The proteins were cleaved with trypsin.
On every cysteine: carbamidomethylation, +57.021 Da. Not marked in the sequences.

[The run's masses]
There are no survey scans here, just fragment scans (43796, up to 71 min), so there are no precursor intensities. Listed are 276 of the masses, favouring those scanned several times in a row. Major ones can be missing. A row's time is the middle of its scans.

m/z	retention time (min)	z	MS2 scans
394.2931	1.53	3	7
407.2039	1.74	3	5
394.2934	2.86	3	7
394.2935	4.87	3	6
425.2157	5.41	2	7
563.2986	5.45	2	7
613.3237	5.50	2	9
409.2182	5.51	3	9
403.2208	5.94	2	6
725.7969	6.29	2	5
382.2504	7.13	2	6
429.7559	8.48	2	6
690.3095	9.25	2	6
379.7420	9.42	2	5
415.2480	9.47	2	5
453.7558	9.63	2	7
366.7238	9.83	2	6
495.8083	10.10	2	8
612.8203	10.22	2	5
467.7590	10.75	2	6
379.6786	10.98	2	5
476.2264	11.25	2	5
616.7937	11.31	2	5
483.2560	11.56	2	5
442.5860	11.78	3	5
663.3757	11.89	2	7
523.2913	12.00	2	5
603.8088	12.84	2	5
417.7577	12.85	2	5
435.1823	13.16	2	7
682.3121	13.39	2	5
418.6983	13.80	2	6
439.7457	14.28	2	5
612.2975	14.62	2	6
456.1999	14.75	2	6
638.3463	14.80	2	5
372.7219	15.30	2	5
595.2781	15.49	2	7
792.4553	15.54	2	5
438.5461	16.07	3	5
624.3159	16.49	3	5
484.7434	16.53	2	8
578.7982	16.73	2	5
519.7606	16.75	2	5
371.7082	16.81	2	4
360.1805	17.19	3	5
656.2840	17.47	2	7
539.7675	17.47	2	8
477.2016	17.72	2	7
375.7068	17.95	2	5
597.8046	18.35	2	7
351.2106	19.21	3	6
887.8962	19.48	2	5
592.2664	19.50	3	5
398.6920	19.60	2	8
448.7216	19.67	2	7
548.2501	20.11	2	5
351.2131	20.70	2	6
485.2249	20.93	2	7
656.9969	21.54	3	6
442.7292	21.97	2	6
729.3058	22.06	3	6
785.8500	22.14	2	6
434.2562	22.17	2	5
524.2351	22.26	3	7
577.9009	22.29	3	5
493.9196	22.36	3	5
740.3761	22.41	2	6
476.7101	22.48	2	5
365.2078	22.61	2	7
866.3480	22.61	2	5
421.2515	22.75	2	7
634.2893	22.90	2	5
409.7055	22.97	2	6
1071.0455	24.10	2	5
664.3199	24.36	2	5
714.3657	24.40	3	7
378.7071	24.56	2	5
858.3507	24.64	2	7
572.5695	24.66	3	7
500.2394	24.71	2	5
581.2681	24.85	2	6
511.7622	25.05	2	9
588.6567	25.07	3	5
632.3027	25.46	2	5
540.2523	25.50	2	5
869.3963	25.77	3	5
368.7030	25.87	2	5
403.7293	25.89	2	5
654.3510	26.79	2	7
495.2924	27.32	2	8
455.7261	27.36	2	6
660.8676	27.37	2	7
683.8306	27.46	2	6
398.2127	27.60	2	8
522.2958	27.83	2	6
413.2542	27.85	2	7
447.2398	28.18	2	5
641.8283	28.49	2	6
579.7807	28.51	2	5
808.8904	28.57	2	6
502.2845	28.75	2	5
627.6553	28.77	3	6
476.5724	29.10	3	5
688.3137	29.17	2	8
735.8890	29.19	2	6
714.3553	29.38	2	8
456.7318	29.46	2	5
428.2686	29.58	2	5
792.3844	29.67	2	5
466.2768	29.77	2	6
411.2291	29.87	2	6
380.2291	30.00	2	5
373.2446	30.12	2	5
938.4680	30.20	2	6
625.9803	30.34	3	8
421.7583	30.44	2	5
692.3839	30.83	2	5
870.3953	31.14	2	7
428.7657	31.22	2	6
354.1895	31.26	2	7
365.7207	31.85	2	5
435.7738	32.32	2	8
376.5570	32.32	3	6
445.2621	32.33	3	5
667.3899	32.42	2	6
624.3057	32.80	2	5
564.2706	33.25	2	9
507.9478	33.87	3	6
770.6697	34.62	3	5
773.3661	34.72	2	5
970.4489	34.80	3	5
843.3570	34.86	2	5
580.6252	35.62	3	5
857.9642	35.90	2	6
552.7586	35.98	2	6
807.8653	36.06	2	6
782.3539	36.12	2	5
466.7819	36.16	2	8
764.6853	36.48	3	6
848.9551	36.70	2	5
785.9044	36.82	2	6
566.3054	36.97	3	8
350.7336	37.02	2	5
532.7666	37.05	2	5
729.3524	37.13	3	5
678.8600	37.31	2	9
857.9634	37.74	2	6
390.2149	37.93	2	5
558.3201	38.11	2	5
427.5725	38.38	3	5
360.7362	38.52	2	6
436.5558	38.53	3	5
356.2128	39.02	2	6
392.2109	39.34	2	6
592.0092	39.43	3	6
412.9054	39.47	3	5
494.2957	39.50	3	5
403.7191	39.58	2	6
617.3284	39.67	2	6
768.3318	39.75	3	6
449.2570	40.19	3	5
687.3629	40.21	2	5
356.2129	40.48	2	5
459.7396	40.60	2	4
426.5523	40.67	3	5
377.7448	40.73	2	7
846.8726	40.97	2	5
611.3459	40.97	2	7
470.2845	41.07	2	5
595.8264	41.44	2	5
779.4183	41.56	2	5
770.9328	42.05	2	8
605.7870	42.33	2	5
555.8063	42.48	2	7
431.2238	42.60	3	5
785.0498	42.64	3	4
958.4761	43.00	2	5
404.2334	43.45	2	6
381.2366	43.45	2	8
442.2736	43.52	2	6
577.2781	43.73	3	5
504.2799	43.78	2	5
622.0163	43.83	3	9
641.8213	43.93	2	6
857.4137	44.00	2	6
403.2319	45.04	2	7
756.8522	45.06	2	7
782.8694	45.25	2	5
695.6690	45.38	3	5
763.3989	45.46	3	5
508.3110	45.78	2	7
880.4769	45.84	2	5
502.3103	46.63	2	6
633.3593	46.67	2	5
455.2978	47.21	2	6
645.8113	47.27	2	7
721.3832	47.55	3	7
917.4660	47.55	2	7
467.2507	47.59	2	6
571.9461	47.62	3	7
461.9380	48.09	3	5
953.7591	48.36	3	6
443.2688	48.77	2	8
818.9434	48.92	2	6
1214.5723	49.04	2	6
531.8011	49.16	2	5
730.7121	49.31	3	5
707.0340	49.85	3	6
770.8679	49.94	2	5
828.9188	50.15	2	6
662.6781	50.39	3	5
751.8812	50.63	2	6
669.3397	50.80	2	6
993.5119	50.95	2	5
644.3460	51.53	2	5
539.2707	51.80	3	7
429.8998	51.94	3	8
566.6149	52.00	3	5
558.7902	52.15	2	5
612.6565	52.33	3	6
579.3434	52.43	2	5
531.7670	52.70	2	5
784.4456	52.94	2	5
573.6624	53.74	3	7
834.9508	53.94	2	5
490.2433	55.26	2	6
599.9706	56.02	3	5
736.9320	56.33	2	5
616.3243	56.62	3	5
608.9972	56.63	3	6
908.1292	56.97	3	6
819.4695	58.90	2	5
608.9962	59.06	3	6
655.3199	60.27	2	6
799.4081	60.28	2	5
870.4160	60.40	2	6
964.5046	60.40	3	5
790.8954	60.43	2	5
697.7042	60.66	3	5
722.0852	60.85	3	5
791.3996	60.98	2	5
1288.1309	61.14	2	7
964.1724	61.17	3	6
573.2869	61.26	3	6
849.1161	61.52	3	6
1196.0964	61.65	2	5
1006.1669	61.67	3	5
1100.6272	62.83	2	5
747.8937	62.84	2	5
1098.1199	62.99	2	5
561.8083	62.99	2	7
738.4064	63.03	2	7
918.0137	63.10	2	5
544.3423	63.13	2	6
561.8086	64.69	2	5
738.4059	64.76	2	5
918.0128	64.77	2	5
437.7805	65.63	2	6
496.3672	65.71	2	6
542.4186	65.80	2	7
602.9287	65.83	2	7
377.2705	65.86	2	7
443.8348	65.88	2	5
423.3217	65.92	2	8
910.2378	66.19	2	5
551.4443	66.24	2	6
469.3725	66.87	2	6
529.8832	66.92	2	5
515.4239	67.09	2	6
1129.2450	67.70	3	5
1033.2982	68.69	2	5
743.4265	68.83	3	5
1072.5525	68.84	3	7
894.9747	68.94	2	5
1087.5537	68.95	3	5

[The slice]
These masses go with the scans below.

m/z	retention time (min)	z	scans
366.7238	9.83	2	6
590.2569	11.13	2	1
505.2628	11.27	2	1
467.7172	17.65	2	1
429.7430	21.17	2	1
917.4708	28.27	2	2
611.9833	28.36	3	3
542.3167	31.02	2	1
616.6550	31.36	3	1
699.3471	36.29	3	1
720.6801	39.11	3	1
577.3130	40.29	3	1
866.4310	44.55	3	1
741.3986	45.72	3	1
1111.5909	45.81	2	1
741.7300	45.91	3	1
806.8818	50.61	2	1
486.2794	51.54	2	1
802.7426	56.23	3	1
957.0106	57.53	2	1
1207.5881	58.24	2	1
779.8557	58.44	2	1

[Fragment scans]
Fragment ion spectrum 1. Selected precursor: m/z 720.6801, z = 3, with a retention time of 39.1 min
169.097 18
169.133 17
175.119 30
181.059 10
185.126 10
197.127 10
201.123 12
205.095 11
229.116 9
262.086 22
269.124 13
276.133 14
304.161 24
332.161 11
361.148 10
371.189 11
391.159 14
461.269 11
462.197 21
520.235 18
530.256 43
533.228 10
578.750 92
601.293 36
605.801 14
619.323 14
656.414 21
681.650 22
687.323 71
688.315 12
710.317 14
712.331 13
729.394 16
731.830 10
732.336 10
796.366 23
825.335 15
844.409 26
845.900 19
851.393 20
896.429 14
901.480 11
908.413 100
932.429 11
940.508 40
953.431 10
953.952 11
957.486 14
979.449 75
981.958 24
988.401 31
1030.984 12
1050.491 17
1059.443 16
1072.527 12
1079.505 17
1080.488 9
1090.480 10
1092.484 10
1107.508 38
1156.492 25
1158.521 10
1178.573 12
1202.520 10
Matched peaks:
- 175.119: y1
- 304.161: y2
- 530.256: y4
- 601.293: y5
- 729.394: y6
- 844.409: y7
- 957.486: y8
- 1072.527: y9
- 731.830: y12++
- 796.366: y13++
- 845.900: y14++
- 896.429: y15++
- 953.431: y16++
- 981.958: y17++
- 687.323: y18+++
- 197.127: b2
- 1202.520: b11
- 169.133: a2
- 269.124: internal PGN
- 391.159: internal ENF
- 732.336: y12++ isotope
Call: VPGNTVENFEDIDKAPEER selected as M+1, 99%

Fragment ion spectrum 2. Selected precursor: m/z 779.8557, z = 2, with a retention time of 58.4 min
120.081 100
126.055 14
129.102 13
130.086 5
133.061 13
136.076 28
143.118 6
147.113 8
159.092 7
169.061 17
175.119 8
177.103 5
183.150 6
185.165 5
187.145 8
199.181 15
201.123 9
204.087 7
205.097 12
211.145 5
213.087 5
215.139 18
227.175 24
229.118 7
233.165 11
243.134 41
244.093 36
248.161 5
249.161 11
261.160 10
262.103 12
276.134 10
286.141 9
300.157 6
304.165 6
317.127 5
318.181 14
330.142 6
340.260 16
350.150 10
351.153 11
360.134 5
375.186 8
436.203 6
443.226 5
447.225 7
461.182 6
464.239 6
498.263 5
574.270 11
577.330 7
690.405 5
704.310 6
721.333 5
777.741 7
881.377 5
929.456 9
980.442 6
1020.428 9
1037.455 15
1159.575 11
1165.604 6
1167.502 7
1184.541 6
Matched peaks:
- 133.061: y2
- 262.103: y3
- 375.186: y4
- 215.139: b2
- 443.226: b4
- 574.270: b5
- 721.333: b6
- 881.377: b7
- 980.442: b8
- 1037.455: b9
- 1184.541: b10
- 244.093: y3-H2O
- 704.310: b6-NH3
- 1020.428: b9-NH3
- 1167.502: b10-NH3
- 187.145: a2
- 300.157: internal LEG
- 304.165: internal VGF
- 317.127: internal CVG
- 318.181: internal GFL
- 330.142: internal TNN
- 360.134: internal NNM
- 447.225: internal GFLE
- 461.182: internal TNNM
- 120.081: imm F
Call: ITNNMFCVGFLEGG, 99%

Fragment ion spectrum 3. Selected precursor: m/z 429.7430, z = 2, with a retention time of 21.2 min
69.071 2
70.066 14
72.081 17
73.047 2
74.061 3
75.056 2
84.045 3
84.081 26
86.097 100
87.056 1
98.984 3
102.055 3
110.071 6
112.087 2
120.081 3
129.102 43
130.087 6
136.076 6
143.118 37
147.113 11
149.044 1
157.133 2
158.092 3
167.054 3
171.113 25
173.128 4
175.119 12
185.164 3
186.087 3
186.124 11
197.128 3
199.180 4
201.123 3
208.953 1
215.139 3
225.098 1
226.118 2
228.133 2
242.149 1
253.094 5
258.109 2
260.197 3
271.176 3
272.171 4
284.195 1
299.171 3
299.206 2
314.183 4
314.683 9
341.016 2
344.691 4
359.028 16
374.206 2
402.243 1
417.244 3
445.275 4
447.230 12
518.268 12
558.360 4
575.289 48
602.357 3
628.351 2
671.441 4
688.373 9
Matched peaks:
- 175.119: y1
- 447.230: y4
- 518.268: y5
- 575.289: y6
- 688.373: y7
- 344.691: y7++
- 171.113: b2
- 284.195: b3
- 158.092: y1-NH3
- 143.118: a2
- 186.087: internal GAG
- 242.149: internal IGA
- 299.171: internal IGAG
- 74.061: imm T
- 86.097: imm L/I
- 87.056: imm N
- 112.087: imm R-NH3
Call: GIIGAGTNR, 75% / GLIGAGTNR, 20%
Mass alone cannot separate the I and L versions.

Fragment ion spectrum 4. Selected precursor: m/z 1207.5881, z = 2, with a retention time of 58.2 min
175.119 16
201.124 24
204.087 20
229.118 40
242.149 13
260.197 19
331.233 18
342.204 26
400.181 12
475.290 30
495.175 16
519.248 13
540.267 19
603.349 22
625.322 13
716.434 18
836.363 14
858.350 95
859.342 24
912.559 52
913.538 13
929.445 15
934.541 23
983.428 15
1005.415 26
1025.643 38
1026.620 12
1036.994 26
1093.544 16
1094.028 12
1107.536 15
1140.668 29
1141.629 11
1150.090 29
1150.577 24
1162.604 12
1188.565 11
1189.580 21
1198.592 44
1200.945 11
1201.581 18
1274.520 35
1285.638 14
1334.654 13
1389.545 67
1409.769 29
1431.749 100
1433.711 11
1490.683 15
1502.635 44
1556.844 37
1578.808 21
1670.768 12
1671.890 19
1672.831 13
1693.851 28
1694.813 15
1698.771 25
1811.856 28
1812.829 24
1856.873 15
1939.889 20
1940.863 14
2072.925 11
Matched peaks:
- 260.197: y2
- 331.233: y3
- 475.290: y5
- 603.349: y6
- 716.434: y7
- 912.559: y9
- 1025.643: y10
- 1140.668: y11
- 1409.769: y14
- 1556.844: y15
- 1693.851: y16
- 1856.873: y17
- 1036.994: y19++
- 1093.544: y20++
- 1150.090: y21++
- 229.118: b2
- 342.204: b3
- 858.350: b7
- 1005.415: b8
- 1274.520: b11
- 1389.545: b12
- 1502.635: b13
- 1698.771: b15
- 1811.856: b16
- 1939.889: b17
- 540.267: b5-H2O
- 201.124: a2
- 1670.768: a15
- 1198.592: precursor-H2O++
- 242.149: internal IQ
Call: DLLSEYDFPGDDIPVIQGSALK plus a sodium ion in place of a proton (+21.982 Da), site not determined, 90%

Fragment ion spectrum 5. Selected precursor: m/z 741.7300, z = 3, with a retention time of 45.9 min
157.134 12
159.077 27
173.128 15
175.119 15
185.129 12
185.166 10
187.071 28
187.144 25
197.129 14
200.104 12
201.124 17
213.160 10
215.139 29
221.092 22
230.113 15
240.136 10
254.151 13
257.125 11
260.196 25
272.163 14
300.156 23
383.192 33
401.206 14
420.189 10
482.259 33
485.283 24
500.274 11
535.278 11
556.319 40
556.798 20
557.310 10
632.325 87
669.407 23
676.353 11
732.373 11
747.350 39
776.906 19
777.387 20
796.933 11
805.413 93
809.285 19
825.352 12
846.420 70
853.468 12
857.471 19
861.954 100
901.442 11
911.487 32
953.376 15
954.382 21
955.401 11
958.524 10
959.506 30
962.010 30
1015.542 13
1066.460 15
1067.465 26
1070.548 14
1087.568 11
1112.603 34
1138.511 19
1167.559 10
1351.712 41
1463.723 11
Matched peaks:
- 260.196: y2
- 187.144: y3++
- 776.906: y13++
- 805.413: y14++
- 861.954: y15++
- 911.487: y16++
- 962.010: y17++
- 187.071: b2
- 300.156: b3
- 401.206: b4
- 500.274: b5
- 732.373: y12-H2O++
- 383.192: b4-H2O
- 482.259: b5-H2O
- 159.077: a2
- 272.163: a3
- 230.113: internal GAT
- 485.283: internal RNTI
Call: GEITVIGATTQDEYRNTILK selected as M+1, 90%

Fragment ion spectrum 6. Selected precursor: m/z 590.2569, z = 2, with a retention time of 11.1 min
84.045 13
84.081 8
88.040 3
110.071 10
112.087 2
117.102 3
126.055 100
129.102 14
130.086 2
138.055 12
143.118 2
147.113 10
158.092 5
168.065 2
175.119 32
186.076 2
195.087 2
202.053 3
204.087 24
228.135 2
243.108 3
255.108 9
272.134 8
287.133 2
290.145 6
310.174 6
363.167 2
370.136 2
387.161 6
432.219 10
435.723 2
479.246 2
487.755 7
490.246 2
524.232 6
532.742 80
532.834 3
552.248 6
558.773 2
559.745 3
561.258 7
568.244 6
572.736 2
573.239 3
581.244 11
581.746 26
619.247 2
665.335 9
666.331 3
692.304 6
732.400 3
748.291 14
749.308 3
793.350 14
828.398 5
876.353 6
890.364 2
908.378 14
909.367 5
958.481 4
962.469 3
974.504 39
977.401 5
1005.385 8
Matched peaks:
- 175.119: y1
- 432.219: y3
- 561.258: y4
- 692.304: y5
- 793.350: y6
- 908.378: y7
- 532.742: y8++
- 272.134: b2
- 387.161: b3
- 619.247: b5
- 748.291: b6
- 876.353: b7
- 1005.385: b8
- 158.092: y1-NH3
- 287.133: y2-NH3
- 890.364: y7-H2O
- 524.232: y8-NH3++
- 255.108: b2-NH3
- 370.136: b3-NH3
- 88.040: a1
- 977.401: a8
- 581.244: precursor-H2O++
- 581.746: precursor-NH3++
- 84.045: imm E-H2O
- 112.087: imm R-NH3
Call: DRDTMEQER, 99%

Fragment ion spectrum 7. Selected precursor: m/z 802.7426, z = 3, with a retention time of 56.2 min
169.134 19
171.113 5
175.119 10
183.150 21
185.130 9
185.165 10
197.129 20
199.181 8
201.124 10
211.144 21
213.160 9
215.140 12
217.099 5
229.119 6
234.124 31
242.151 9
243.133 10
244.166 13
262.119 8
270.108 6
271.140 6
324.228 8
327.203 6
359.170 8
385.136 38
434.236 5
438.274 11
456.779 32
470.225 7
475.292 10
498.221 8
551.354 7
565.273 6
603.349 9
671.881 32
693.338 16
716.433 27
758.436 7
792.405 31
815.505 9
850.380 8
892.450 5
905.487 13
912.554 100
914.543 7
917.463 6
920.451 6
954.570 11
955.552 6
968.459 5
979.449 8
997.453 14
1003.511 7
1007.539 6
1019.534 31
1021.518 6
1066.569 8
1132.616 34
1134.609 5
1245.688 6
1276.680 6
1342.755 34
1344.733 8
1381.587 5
Matched peaks: no ion series assigned
Call: no confident match

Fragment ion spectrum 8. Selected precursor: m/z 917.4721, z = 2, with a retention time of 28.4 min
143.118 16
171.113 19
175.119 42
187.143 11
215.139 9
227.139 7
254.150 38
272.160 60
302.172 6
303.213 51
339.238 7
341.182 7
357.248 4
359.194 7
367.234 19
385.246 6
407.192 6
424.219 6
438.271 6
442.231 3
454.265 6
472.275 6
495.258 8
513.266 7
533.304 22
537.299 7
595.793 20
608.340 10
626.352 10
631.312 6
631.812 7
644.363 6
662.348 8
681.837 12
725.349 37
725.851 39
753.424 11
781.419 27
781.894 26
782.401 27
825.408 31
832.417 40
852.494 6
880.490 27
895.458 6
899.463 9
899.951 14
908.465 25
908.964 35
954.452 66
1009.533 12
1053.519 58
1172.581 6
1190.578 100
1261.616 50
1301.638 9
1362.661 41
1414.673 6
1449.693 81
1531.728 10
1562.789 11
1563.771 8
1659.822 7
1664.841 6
Matched peaks:
- 175.119: y1
- 303.213: y2
- 533.304: y4
- 662.348: y5
- 825.408: y6
- 954.452: y7
- 1053.519: y8
- 1190.578: y9
- 595.793: y9++
- 1261.616: y10
- 631.312: y10++
- 1362.661: y11
- 681.837: y11++
- 1449.693: y12
- 725.349: y12++
- 1562.789: y13
- 781.894: y13++
- 832.417: y14++
- 171.113: b2
- 272.160: b3
- 385.246: b4
- 472.275: b5
- 644.363: b7
- 781.419: b8
- 880.490: b9
- 1009.533: b10
- 1301.638: b12
- 1531.728: b14
- 1659.822: b15
- 254.150: b3-H2O
- 367.234: b4-H2O
- 454.265: b5-H2O
- 626.352: b7-H2O
- 143.118: a2
- 357.248: a4
- 753.424: a8
- 852.494: a9
- 908.465: precursor-H2O++
- 908.964: precursor-NH3++
- 187.143: internal IT-CO
- 215.139: internal IT
- 302.172: internal TIS
- 341.182: internal TEK-H2O
- 359.194: internal TEK
- 631.812: y10++ isotope
- 725.851: y12++ isotope
- 782.401: y13++ isotope
Call: GITISTAHVEYETEKR, 99%

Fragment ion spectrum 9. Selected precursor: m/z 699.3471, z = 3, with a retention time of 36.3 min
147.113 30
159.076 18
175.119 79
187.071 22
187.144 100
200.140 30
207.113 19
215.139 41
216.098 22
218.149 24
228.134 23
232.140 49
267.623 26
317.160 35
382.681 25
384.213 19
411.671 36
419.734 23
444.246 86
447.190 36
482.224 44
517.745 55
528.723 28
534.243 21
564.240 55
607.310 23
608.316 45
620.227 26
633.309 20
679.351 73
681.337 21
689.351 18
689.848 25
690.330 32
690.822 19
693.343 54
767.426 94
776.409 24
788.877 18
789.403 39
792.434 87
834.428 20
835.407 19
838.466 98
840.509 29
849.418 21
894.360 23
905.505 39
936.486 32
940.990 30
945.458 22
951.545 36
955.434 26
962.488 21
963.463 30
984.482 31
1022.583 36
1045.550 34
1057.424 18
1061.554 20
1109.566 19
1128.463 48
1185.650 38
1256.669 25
Matched peaks:
- 147.113: y1
- 218.149: y2
- 444.246: y4
- 607.310: y5
- 834.428: y7
- 962.488: y8
- 1061.554: y9
- 534.243: b5
- 267.623: b5++
- 633.309: b6
- 317.160: b6++
- 382.681: b7++
- 963.463: b9
- 482.224: b9++
- 517.745: b10++
- 200.140: y2-H2O
- 945.458: y8-NH3
- 693.343: precursor-NH3+++
- 608.316: y5 isotope
Call: HTASHVMAQAVQNLYPEAK selected as M+1, 80% / HTASHVMAQAVQN[Deamidated]LYPEAK, 5% / anything else, 15%
Either deamidation, or the instrument picked a heavier isotope.

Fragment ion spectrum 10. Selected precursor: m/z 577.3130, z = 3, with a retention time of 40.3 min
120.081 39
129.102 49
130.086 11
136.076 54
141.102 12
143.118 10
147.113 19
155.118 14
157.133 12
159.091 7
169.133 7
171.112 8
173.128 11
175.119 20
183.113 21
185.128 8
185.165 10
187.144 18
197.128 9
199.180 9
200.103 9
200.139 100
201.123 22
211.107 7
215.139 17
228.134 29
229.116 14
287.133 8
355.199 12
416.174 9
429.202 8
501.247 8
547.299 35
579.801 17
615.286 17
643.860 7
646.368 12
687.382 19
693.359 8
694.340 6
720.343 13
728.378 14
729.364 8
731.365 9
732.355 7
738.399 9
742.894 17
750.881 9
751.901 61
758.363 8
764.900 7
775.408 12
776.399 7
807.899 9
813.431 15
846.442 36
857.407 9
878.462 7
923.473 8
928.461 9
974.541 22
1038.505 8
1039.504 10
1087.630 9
Matched peaks:
- 175.119: y1
- 547.299: y4
- 646.368: y5
- 775.408: y6
- 846.442: y7
- 974.541: y8
- 1087.630: y9
- 643.860: y11++
- 687.382: y12++
- 751.901: y13++
- 228.134: b2
- 742.894: y13-H2O++
- 211.107: b2-NH3
- 200.139: a2
- 169.133: internal VP-CO
- 197.128: internal VP
- 200.103: internal AQ
- 201.123: internal EV-CO
- 229.116: internal EV
- 287.133: internal SAQ
- 416.174: internal ESAQ
- 120.081: imm F
Call: NIESAQLKAEVPQFR, 99%

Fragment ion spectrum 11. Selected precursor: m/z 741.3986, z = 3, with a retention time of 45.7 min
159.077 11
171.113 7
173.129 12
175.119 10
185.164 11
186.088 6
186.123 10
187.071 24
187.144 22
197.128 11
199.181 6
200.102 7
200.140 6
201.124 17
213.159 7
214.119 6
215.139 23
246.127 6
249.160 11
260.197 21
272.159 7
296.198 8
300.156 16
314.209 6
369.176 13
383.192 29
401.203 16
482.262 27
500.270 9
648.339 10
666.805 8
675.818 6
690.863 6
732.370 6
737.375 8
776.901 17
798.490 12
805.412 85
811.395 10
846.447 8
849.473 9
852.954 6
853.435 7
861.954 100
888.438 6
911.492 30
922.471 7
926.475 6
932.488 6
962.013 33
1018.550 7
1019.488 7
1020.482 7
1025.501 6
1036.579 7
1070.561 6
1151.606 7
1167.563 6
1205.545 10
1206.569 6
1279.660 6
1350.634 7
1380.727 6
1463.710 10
Matched peaks:
- 260.197: y2
- 187.144: y3++
- 1036.579: y8
- 1151.606: y9
- 1279.660: y10
- 690.863: y11++
- 776.901: y13++
- 805.412: y14++
- 861.954: y15++
- 911.492: y16++
- 962.013: y17++
- 1018.550: y18++
- 187.071: b2
- 300.156: b3
- 401.203: b4
- 500.270: b5
- 852.954: y15-H2O++
- 853.435: y15-NH3++
- 383.192: b4-H2O
- 482.262: b5-H2O
- 159.077: a2
- 272.159: a3
- 171.113: internal IG
- 173.129: internal TV-CO
- 185.164: internal VI-CO
- 197.128: internal IT-H2O
- 201.124: internal TV
- 213.159: internal VI
- 215.139: internal IT
- 296.198: internal ITV-H2O
- 314.209: internal ITV
Call: GEITVIGATTQDEYRNTILK, 90%

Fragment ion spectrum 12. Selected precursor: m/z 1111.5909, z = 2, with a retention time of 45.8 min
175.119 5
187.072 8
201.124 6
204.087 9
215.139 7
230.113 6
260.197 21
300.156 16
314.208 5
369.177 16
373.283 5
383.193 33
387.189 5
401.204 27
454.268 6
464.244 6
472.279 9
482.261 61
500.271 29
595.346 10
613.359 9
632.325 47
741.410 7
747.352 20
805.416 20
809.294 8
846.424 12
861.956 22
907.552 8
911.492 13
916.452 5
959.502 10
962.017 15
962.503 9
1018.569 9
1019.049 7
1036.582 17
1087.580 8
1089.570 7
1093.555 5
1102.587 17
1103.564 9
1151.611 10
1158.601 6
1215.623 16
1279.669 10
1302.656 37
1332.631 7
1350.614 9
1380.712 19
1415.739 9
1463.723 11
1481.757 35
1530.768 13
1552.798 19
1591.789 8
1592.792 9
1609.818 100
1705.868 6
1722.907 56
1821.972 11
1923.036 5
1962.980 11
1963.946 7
The same neutral mass as scan 11, in a different charge state and at about the same time. Shared peaks include scan 11's y8, y9, y10, y14++, y15++, y16++, y17++ and y18++.
Matched peaks:
- 260.197: y2
- 373.283: y3
- 1036.582: y8
- 1151.611: y9
- 1279.669: y10
- 1380.712: y11
- 1481.757: y12
- 1552.798: y13
- 1609.818: y14
- 805.416: y14++
- 1722.907: y15
- 861.956: y15++
- 1821.972: y16
- 911.492: y16++
- 1923.036: y17
- 962.017: y17++
- 1018.569: y18++
- 187.072: b2
- 300.156: b3
- 401.204: b4
- 500.271: b5
- 613.359: b6
- 741.410: b8
- 1962.980: b18
- 1592.792: y14-NH3
- 1705.868: y15-NH3
- 383.193: b4-H2O
- 482.261: b5-H2O
- 595.346: b6-H2O
- 916.452: b17-H2O++
- 472.279: a5
- 1102.587: precursor-H2O++
- 201.124: internal TV
- 215.139: internal IT
- 314.208: internal ITV
Call: GEITVIGATTQDEYRNTILK, 99%
Probably co-isolated: SAAEDGYDISGAQIVDPATSEK, 2+, precursor 1112.52. Ions: b3 230.113, y6 632.325, y7 747.352, b8 809.294, y8 846.424, y9 959.502, y11 1158.601, y12 1215.623, y13 1302.656, y14 1415.739, y15 1530.768

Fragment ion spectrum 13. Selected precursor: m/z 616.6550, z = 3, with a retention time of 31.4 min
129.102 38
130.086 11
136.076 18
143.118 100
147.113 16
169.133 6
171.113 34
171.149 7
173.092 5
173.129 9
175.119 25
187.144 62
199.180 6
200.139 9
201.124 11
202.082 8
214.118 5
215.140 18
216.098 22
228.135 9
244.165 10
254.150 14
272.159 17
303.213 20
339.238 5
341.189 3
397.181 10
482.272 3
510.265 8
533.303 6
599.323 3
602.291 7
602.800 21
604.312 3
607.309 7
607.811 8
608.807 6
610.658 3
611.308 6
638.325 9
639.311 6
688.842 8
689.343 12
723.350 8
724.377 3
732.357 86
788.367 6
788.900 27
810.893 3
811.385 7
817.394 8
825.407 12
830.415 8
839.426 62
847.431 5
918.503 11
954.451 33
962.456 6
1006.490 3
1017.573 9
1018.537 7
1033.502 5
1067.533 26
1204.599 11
Matched peaks:
- 175.119: y1
- 303.213: y2
- 533.303: y4
- 825.407: y6
- 1067.533: y8
- 1204.599: y9
- 602.800: y9++
- 688.842: y11++
- 732.357: y12++
- 788.900: y13++
- 839.426: y14++
- 171.113: b2
- 272.159: b3
- 723.350: y12-H2O++
- 830.415: y14-H2O++
- 254.150: b3-H2O
- 143.118: a2
- 244.165: a3
- 173.092: internal TA
- 173.129: internal IS-CO
- 187.144: internal IT-CO
- 201.124: internal IS
- 215.140: internal IT
- 397.181: internal STAH
- 136.076: imm Y
- 689.343: y11++ isotope
Call: GITISTAHVE[Methyl]YETEKR, 30% / anything else, 70%

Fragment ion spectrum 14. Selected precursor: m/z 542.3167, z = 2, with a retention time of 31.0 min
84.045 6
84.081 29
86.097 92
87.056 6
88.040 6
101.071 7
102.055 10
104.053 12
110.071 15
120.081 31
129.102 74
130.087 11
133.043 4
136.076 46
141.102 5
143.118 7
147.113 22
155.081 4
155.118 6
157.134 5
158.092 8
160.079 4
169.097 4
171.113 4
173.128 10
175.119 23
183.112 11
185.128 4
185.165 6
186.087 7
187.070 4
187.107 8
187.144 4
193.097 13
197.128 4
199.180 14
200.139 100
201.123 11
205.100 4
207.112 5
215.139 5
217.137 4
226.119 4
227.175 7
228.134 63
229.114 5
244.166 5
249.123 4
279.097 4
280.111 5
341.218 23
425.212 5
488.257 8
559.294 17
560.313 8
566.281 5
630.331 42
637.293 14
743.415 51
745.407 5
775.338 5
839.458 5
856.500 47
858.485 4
Matched peaks:
- 175.119: y1
- 488.257: y4
- 559.294: y5
- 630.331: y6
- 743.415: y7
- 856.500: y8
- 228.134: b2
- 341.218: b3
- 158.092: y1-NH3
- 87.056: a1
- 200.139: a2
- 157.134: internal LA-CO
- 185.128: internal LA
- 186.087: internal AN
- 199.180: internal II-CO
- 227.175: internal II
- 84.045: imm Q-NH3
- 86.097: imm L/I
- 101.071: imm Q
Call: NIILAANQAR, 99%

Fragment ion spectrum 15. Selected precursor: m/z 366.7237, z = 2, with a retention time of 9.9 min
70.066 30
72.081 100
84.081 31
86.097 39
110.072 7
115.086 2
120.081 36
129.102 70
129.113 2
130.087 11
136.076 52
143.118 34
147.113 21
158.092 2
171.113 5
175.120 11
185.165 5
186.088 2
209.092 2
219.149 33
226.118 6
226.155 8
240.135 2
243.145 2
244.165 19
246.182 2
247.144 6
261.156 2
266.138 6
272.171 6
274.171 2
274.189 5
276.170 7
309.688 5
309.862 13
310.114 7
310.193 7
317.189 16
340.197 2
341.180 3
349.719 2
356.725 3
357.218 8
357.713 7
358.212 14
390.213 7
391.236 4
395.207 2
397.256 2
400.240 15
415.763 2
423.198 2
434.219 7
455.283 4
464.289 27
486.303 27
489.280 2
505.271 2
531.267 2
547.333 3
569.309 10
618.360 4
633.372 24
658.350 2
Matched peaks:
- 147.113: y1
- 244.165: y2
- 243.145: b3
- 390.213: b4
- 489.280: b5
- 129.102: y1-H2O
- 130.087: y1-NH3
- 226.155: y2-H2O
- 226.118: b3-NH3
- 569.309: b6-NH3
- 358.212: precursor-NH3++
- 70.066: imm P
- 72.081: imm V
- 84.081: imm K-NH3
- 120.081: imm F
Call: KGGFVPK, 70% / anything else, 30%

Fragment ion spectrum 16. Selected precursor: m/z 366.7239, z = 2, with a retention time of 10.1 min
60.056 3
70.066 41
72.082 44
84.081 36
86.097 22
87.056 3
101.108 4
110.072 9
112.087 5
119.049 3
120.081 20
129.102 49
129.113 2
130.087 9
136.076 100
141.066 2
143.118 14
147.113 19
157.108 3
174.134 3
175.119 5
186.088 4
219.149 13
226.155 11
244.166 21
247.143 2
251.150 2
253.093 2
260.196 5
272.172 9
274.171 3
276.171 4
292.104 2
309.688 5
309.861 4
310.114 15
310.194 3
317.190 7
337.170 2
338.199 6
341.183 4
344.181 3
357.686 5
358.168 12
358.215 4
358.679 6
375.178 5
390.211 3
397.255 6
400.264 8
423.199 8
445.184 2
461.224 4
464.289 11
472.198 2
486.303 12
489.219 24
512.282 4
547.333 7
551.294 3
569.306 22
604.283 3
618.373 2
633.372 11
Matched peaks:
- 147.113: y1
- 244.166: y2
- 547.333: y5
- 390.211: b4
- 129.102: y1-H2O
- 130.087: y1-NH3
- 226.155: y2-H2O
- 569.306: b6-NH3
- 101.108: a1
- 358.215: precursor-NH3++
- 70.066: imm P
- 72.082: imm V
- 84.081: imm K-NH3
- 120.081: imm F
Call: KGGFVPK, 40% / anything else, 60%

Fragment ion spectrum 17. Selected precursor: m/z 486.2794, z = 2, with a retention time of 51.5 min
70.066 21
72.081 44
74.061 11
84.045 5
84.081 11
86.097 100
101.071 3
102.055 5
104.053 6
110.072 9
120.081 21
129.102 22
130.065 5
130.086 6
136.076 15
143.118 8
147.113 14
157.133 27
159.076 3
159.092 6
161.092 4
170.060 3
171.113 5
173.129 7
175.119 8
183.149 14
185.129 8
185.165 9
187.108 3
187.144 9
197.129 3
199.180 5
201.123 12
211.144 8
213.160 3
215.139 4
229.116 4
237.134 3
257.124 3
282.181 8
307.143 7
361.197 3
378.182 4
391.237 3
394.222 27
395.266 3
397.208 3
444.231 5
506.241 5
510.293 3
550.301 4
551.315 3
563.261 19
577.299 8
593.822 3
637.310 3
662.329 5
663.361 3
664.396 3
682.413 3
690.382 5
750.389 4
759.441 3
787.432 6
Matched peaks:
- 147.113: y1
- 391.237: y3
- 577.299: y5
- 690.382: y6
- 787.432: y7
- 394.222: y7++
- 185.129: b2
- 282.181: b3
- 395.266: b4
- 129.102: y1-H2O
- 130.086: y1-NH3
- 157.133: a2
- 183.149: internal IP-CO
- 201.123: internal DL-CO
- 211.144: internal IP
- 229.116: internal DL
- 397.208: internal PLAD
- 510.293: internal PLADL
- 70.066: imm P
- 84.081: imm K-NH3
- 86.097: imm L/I
- 104.053: imm M
Call: AIPLADLMK, 90%

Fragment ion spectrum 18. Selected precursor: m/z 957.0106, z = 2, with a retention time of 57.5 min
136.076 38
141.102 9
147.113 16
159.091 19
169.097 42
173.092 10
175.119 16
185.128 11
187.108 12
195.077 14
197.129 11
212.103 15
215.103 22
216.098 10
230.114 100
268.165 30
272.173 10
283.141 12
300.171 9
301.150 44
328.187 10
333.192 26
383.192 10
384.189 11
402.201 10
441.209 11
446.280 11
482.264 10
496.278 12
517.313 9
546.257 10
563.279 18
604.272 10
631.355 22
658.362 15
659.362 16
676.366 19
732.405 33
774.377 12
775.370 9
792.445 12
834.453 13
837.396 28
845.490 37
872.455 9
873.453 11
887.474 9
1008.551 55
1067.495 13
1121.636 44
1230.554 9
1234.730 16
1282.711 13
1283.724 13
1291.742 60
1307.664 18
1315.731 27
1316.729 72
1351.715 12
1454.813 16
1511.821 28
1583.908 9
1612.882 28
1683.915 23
Matched peaks:
- 147.113: y1
- 333.192: y2
- 446.280: y3
- 517.313: y4
- 631.355: y5
- 732.405: y6
- 845.490: y7
- 1008.551: y8
- 1121.636: y9
- 1234.730: y10
- 1291.742: y11
- 1454.813: y12
- 1511.821: y13
- 1612.882: y14
- 1683.915: y15
- 230.114: b2
- 301.150: b3
- 402.201: b4
- 212.103: b2-H2O
- 283.141: b3-H2O
- 384.189: b4-H2O
- 441.209: b5-H2O
- 604.272: b6-H2O
- 774.377: b8-H2O
- 775.370: b8-NH3
- 887.474: b9-H2O
- 173.092: internal AT
- 185.128: internal AL
- 216.098: internal TN
- 300.171: internal LW
- 136.076: imm Y
- 159.091: imm W
Call: TQATGYGLLYLTNALWK, 99%

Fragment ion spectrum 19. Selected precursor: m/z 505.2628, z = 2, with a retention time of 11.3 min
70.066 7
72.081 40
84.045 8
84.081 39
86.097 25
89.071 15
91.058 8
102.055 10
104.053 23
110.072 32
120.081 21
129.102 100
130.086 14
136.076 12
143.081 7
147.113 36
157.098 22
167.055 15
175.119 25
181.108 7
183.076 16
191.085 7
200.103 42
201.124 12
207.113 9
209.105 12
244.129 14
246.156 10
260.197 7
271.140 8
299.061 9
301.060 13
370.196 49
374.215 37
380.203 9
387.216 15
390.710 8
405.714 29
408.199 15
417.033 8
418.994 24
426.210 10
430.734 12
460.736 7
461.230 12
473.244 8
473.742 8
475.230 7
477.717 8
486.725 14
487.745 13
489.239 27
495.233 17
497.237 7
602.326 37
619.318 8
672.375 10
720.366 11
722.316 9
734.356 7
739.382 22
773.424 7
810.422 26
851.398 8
Matched peaks:
- 175.119: y1
- 246.156: y2
- 374.215: y4
- 489.239: y5
- 602.326: y6
- 739.382: y7
- 370.196: y7++
- 810.422: y8
- 405.714: y8++
- 200.103: b2
- 271.140: b3
- 408.199: b4
- 461.230: y9-NH3++
- 183.076: b2-NH3
- 380.203: a4
- 84.045: imm Q-NH3
- 86.097: imm L/I
- 110.072: imm H
Call: AQAHIN[Deamidated]AGAR, 99%

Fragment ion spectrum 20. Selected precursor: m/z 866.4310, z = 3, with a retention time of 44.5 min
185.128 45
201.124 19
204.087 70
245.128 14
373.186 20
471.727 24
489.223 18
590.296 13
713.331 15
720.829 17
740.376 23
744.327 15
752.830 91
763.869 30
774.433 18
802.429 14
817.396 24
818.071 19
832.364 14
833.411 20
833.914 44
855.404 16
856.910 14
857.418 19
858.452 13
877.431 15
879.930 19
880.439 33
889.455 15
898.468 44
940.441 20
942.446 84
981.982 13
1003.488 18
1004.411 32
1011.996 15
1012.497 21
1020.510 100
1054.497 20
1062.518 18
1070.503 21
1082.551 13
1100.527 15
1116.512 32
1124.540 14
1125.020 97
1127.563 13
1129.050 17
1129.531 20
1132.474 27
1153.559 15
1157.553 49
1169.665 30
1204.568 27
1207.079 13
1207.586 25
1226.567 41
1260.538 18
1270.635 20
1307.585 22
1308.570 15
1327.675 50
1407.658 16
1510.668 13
Matched peaks:
- 774.433: y7
- 889.455: y8
- 1003.488: y9
- 1327.675: y12
- 1020.510: y18++
- 1100.527: y19++
- 1129.050: y20++
- 1157.553: y21++
- 1207.079: y22++
- 185.128: b2
- 1011.996: y18-NH3++
- 1054.497: b20-NH3++
- 1012.497: y18-NH3++ isotope
- 1207.586: y22++ isotope
Call: IAVGGCPNNCVKPNLNDMGIIGQR, 90%

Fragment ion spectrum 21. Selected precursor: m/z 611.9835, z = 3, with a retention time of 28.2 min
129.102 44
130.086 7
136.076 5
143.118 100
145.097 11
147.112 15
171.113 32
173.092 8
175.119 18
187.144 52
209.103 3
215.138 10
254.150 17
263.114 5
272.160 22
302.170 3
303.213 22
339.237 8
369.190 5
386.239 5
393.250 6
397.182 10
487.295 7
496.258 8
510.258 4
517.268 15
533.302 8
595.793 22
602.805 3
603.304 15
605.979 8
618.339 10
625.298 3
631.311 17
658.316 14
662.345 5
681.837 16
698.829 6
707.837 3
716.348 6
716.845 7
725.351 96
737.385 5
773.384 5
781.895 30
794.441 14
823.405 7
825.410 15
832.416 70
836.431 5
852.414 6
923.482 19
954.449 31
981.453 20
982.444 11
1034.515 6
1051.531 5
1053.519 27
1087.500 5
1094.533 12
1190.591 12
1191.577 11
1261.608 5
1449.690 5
The same neutral mass as scan 8, at another charge and at about the same time. Recurring here: scan 8's y9++, y10, y10++, y11++, y12, y12++, y13++ and y14++.
Matched peaks:
- 175.119: y1
- 303.213: y2
- 533.302: y4
- 662.345: y5
- 825.410: y6
- 954.449: y7
- 1053.519: y8
- 595.793: y9++
- 1261.608: y10
- 631.311: y10++
- 681.837: y11++
- 1449.690: y12
- 725.351: y12++
- 781.895: y13++
- 832.416: y14++
- 171.113: b2
- 272.160: b3
- 716.348: y12-H2O++
- 716.845: y12-NH3++
- 773.384: y13-NH3++
- 823.405: y14-H2O++
- 254.150: b3-H2O
- 496.258: b10-H2O++
- 143.118: a2
- 605.979: precursor-H2O+++
- 145.097: internal TA-CO
- 173.092: internal TA
- 187.144: internal IT-CO
- 209.103: internal AH
- 215.138: internal IT
- 302.170: internal TIS
- 397.182: internal STAH
- 136.076: imm Y
Call: GITISTAHVEYETEKR, 99%

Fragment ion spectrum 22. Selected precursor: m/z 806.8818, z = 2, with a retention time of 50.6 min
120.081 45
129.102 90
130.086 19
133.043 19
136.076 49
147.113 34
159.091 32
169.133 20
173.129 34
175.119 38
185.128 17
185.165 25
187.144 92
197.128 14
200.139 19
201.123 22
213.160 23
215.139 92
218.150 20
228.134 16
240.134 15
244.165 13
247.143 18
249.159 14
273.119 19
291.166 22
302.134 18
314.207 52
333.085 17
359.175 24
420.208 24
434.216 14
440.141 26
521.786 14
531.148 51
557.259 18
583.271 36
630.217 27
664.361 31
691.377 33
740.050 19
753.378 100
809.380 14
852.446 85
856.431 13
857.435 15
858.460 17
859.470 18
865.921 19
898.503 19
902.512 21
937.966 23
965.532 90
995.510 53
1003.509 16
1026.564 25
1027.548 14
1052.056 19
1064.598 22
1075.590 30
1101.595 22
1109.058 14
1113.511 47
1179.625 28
Matched peaks:
- 147.113: y1
- 291.166: y3
- 420.208: y4
- 583.271: y5
- 753.378: y7
- 852.446: y8
- 965.532: y9
- 1064.598: y10
- 1179.625: y11
- 129.102: y1-H2O
- 130.086: y1-NH3
- 531.148: b5-H2O
- 630.217: b6-H2O
- 333.085: internal GCN[Deamidated]
- 133.043: imm C(cam)
- 136.076: imm Y
Call: ESGCN[Deamidated]VIVGLYEGSK, 99%

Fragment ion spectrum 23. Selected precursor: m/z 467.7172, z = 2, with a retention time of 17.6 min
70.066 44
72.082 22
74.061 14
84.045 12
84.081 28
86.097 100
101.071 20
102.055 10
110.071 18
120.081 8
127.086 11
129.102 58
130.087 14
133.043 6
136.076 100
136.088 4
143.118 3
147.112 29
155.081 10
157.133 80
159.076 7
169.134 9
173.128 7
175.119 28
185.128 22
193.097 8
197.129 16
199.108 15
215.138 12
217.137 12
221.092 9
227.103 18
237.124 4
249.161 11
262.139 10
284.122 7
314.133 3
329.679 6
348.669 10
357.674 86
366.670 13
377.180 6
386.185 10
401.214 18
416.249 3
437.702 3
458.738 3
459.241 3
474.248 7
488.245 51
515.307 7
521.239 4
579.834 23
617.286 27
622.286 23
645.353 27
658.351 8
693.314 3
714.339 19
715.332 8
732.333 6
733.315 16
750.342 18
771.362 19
Matched peaks:
- 175.119: y1
- 401.214: y3
- 488.245: y4
- 617.286: y5
- 714.339: y6
- 357.674: y6++
- 771.362: y7
- 386.185: y7++
- 221.092: b2
- 348.669: y6-H2O++
- 377.180: y7-H2O++
- 193.097: a2
- 284.122: internal GPE
- 314.133: internal PES
- 70.066: imm P
- 84.045: imm E-H2O
- 102.055: imm E
- 136.076: imm Y
Call: YGPESPER, 99%

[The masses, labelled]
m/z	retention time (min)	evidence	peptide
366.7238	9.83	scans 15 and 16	KGGFVPK (uncertain)
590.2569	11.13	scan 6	DRDTMEQER
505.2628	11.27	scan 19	AQAHIN[Deamidated]AGAR
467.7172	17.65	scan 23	YGPESPER
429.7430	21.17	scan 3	GIIGAGTNR (I or L uncertain)
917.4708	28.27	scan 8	GITISTAHVEYETEKR
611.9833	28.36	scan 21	GITISTAHVEYETEKR
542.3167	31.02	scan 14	NIILAANQAR
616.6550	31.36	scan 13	GITISTAHVE[Methyl]YETEKR (only a guess)
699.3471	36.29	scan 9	HTASHVMAQAVQNLYPEAK selected as M+1 (uncertain)
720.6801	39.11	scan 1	VPGNTVENFEDIDKAPEER selected as M+1
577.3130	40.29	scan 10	NIESAQLKAEVPQFR
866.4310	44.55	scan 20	IAVGGCPNNCVKPNLNDMGIIGQR
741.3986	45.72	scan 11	GEITVIGATTQDEYRNTILK
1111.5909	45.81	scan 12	GEITVIGATTQDEYRNTILK
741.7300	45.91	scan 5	GEITVIGATTQDEYRNTILK selected as M+1
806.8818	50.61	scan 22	ESGCN[Deamidated]VIVGLYEGSK
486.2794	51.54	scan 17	AIPLADLMK
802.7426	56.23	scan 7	unknown
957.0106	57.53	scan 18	TQATGYGLLYLTNALWK
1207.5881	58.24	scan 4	DLLSEYDFPGDDIPVIQGSALK with a sodium ion in place of a proton (+21.982 Da); the site is not settled
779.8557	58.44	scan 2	ITNNMFCVGFLEGG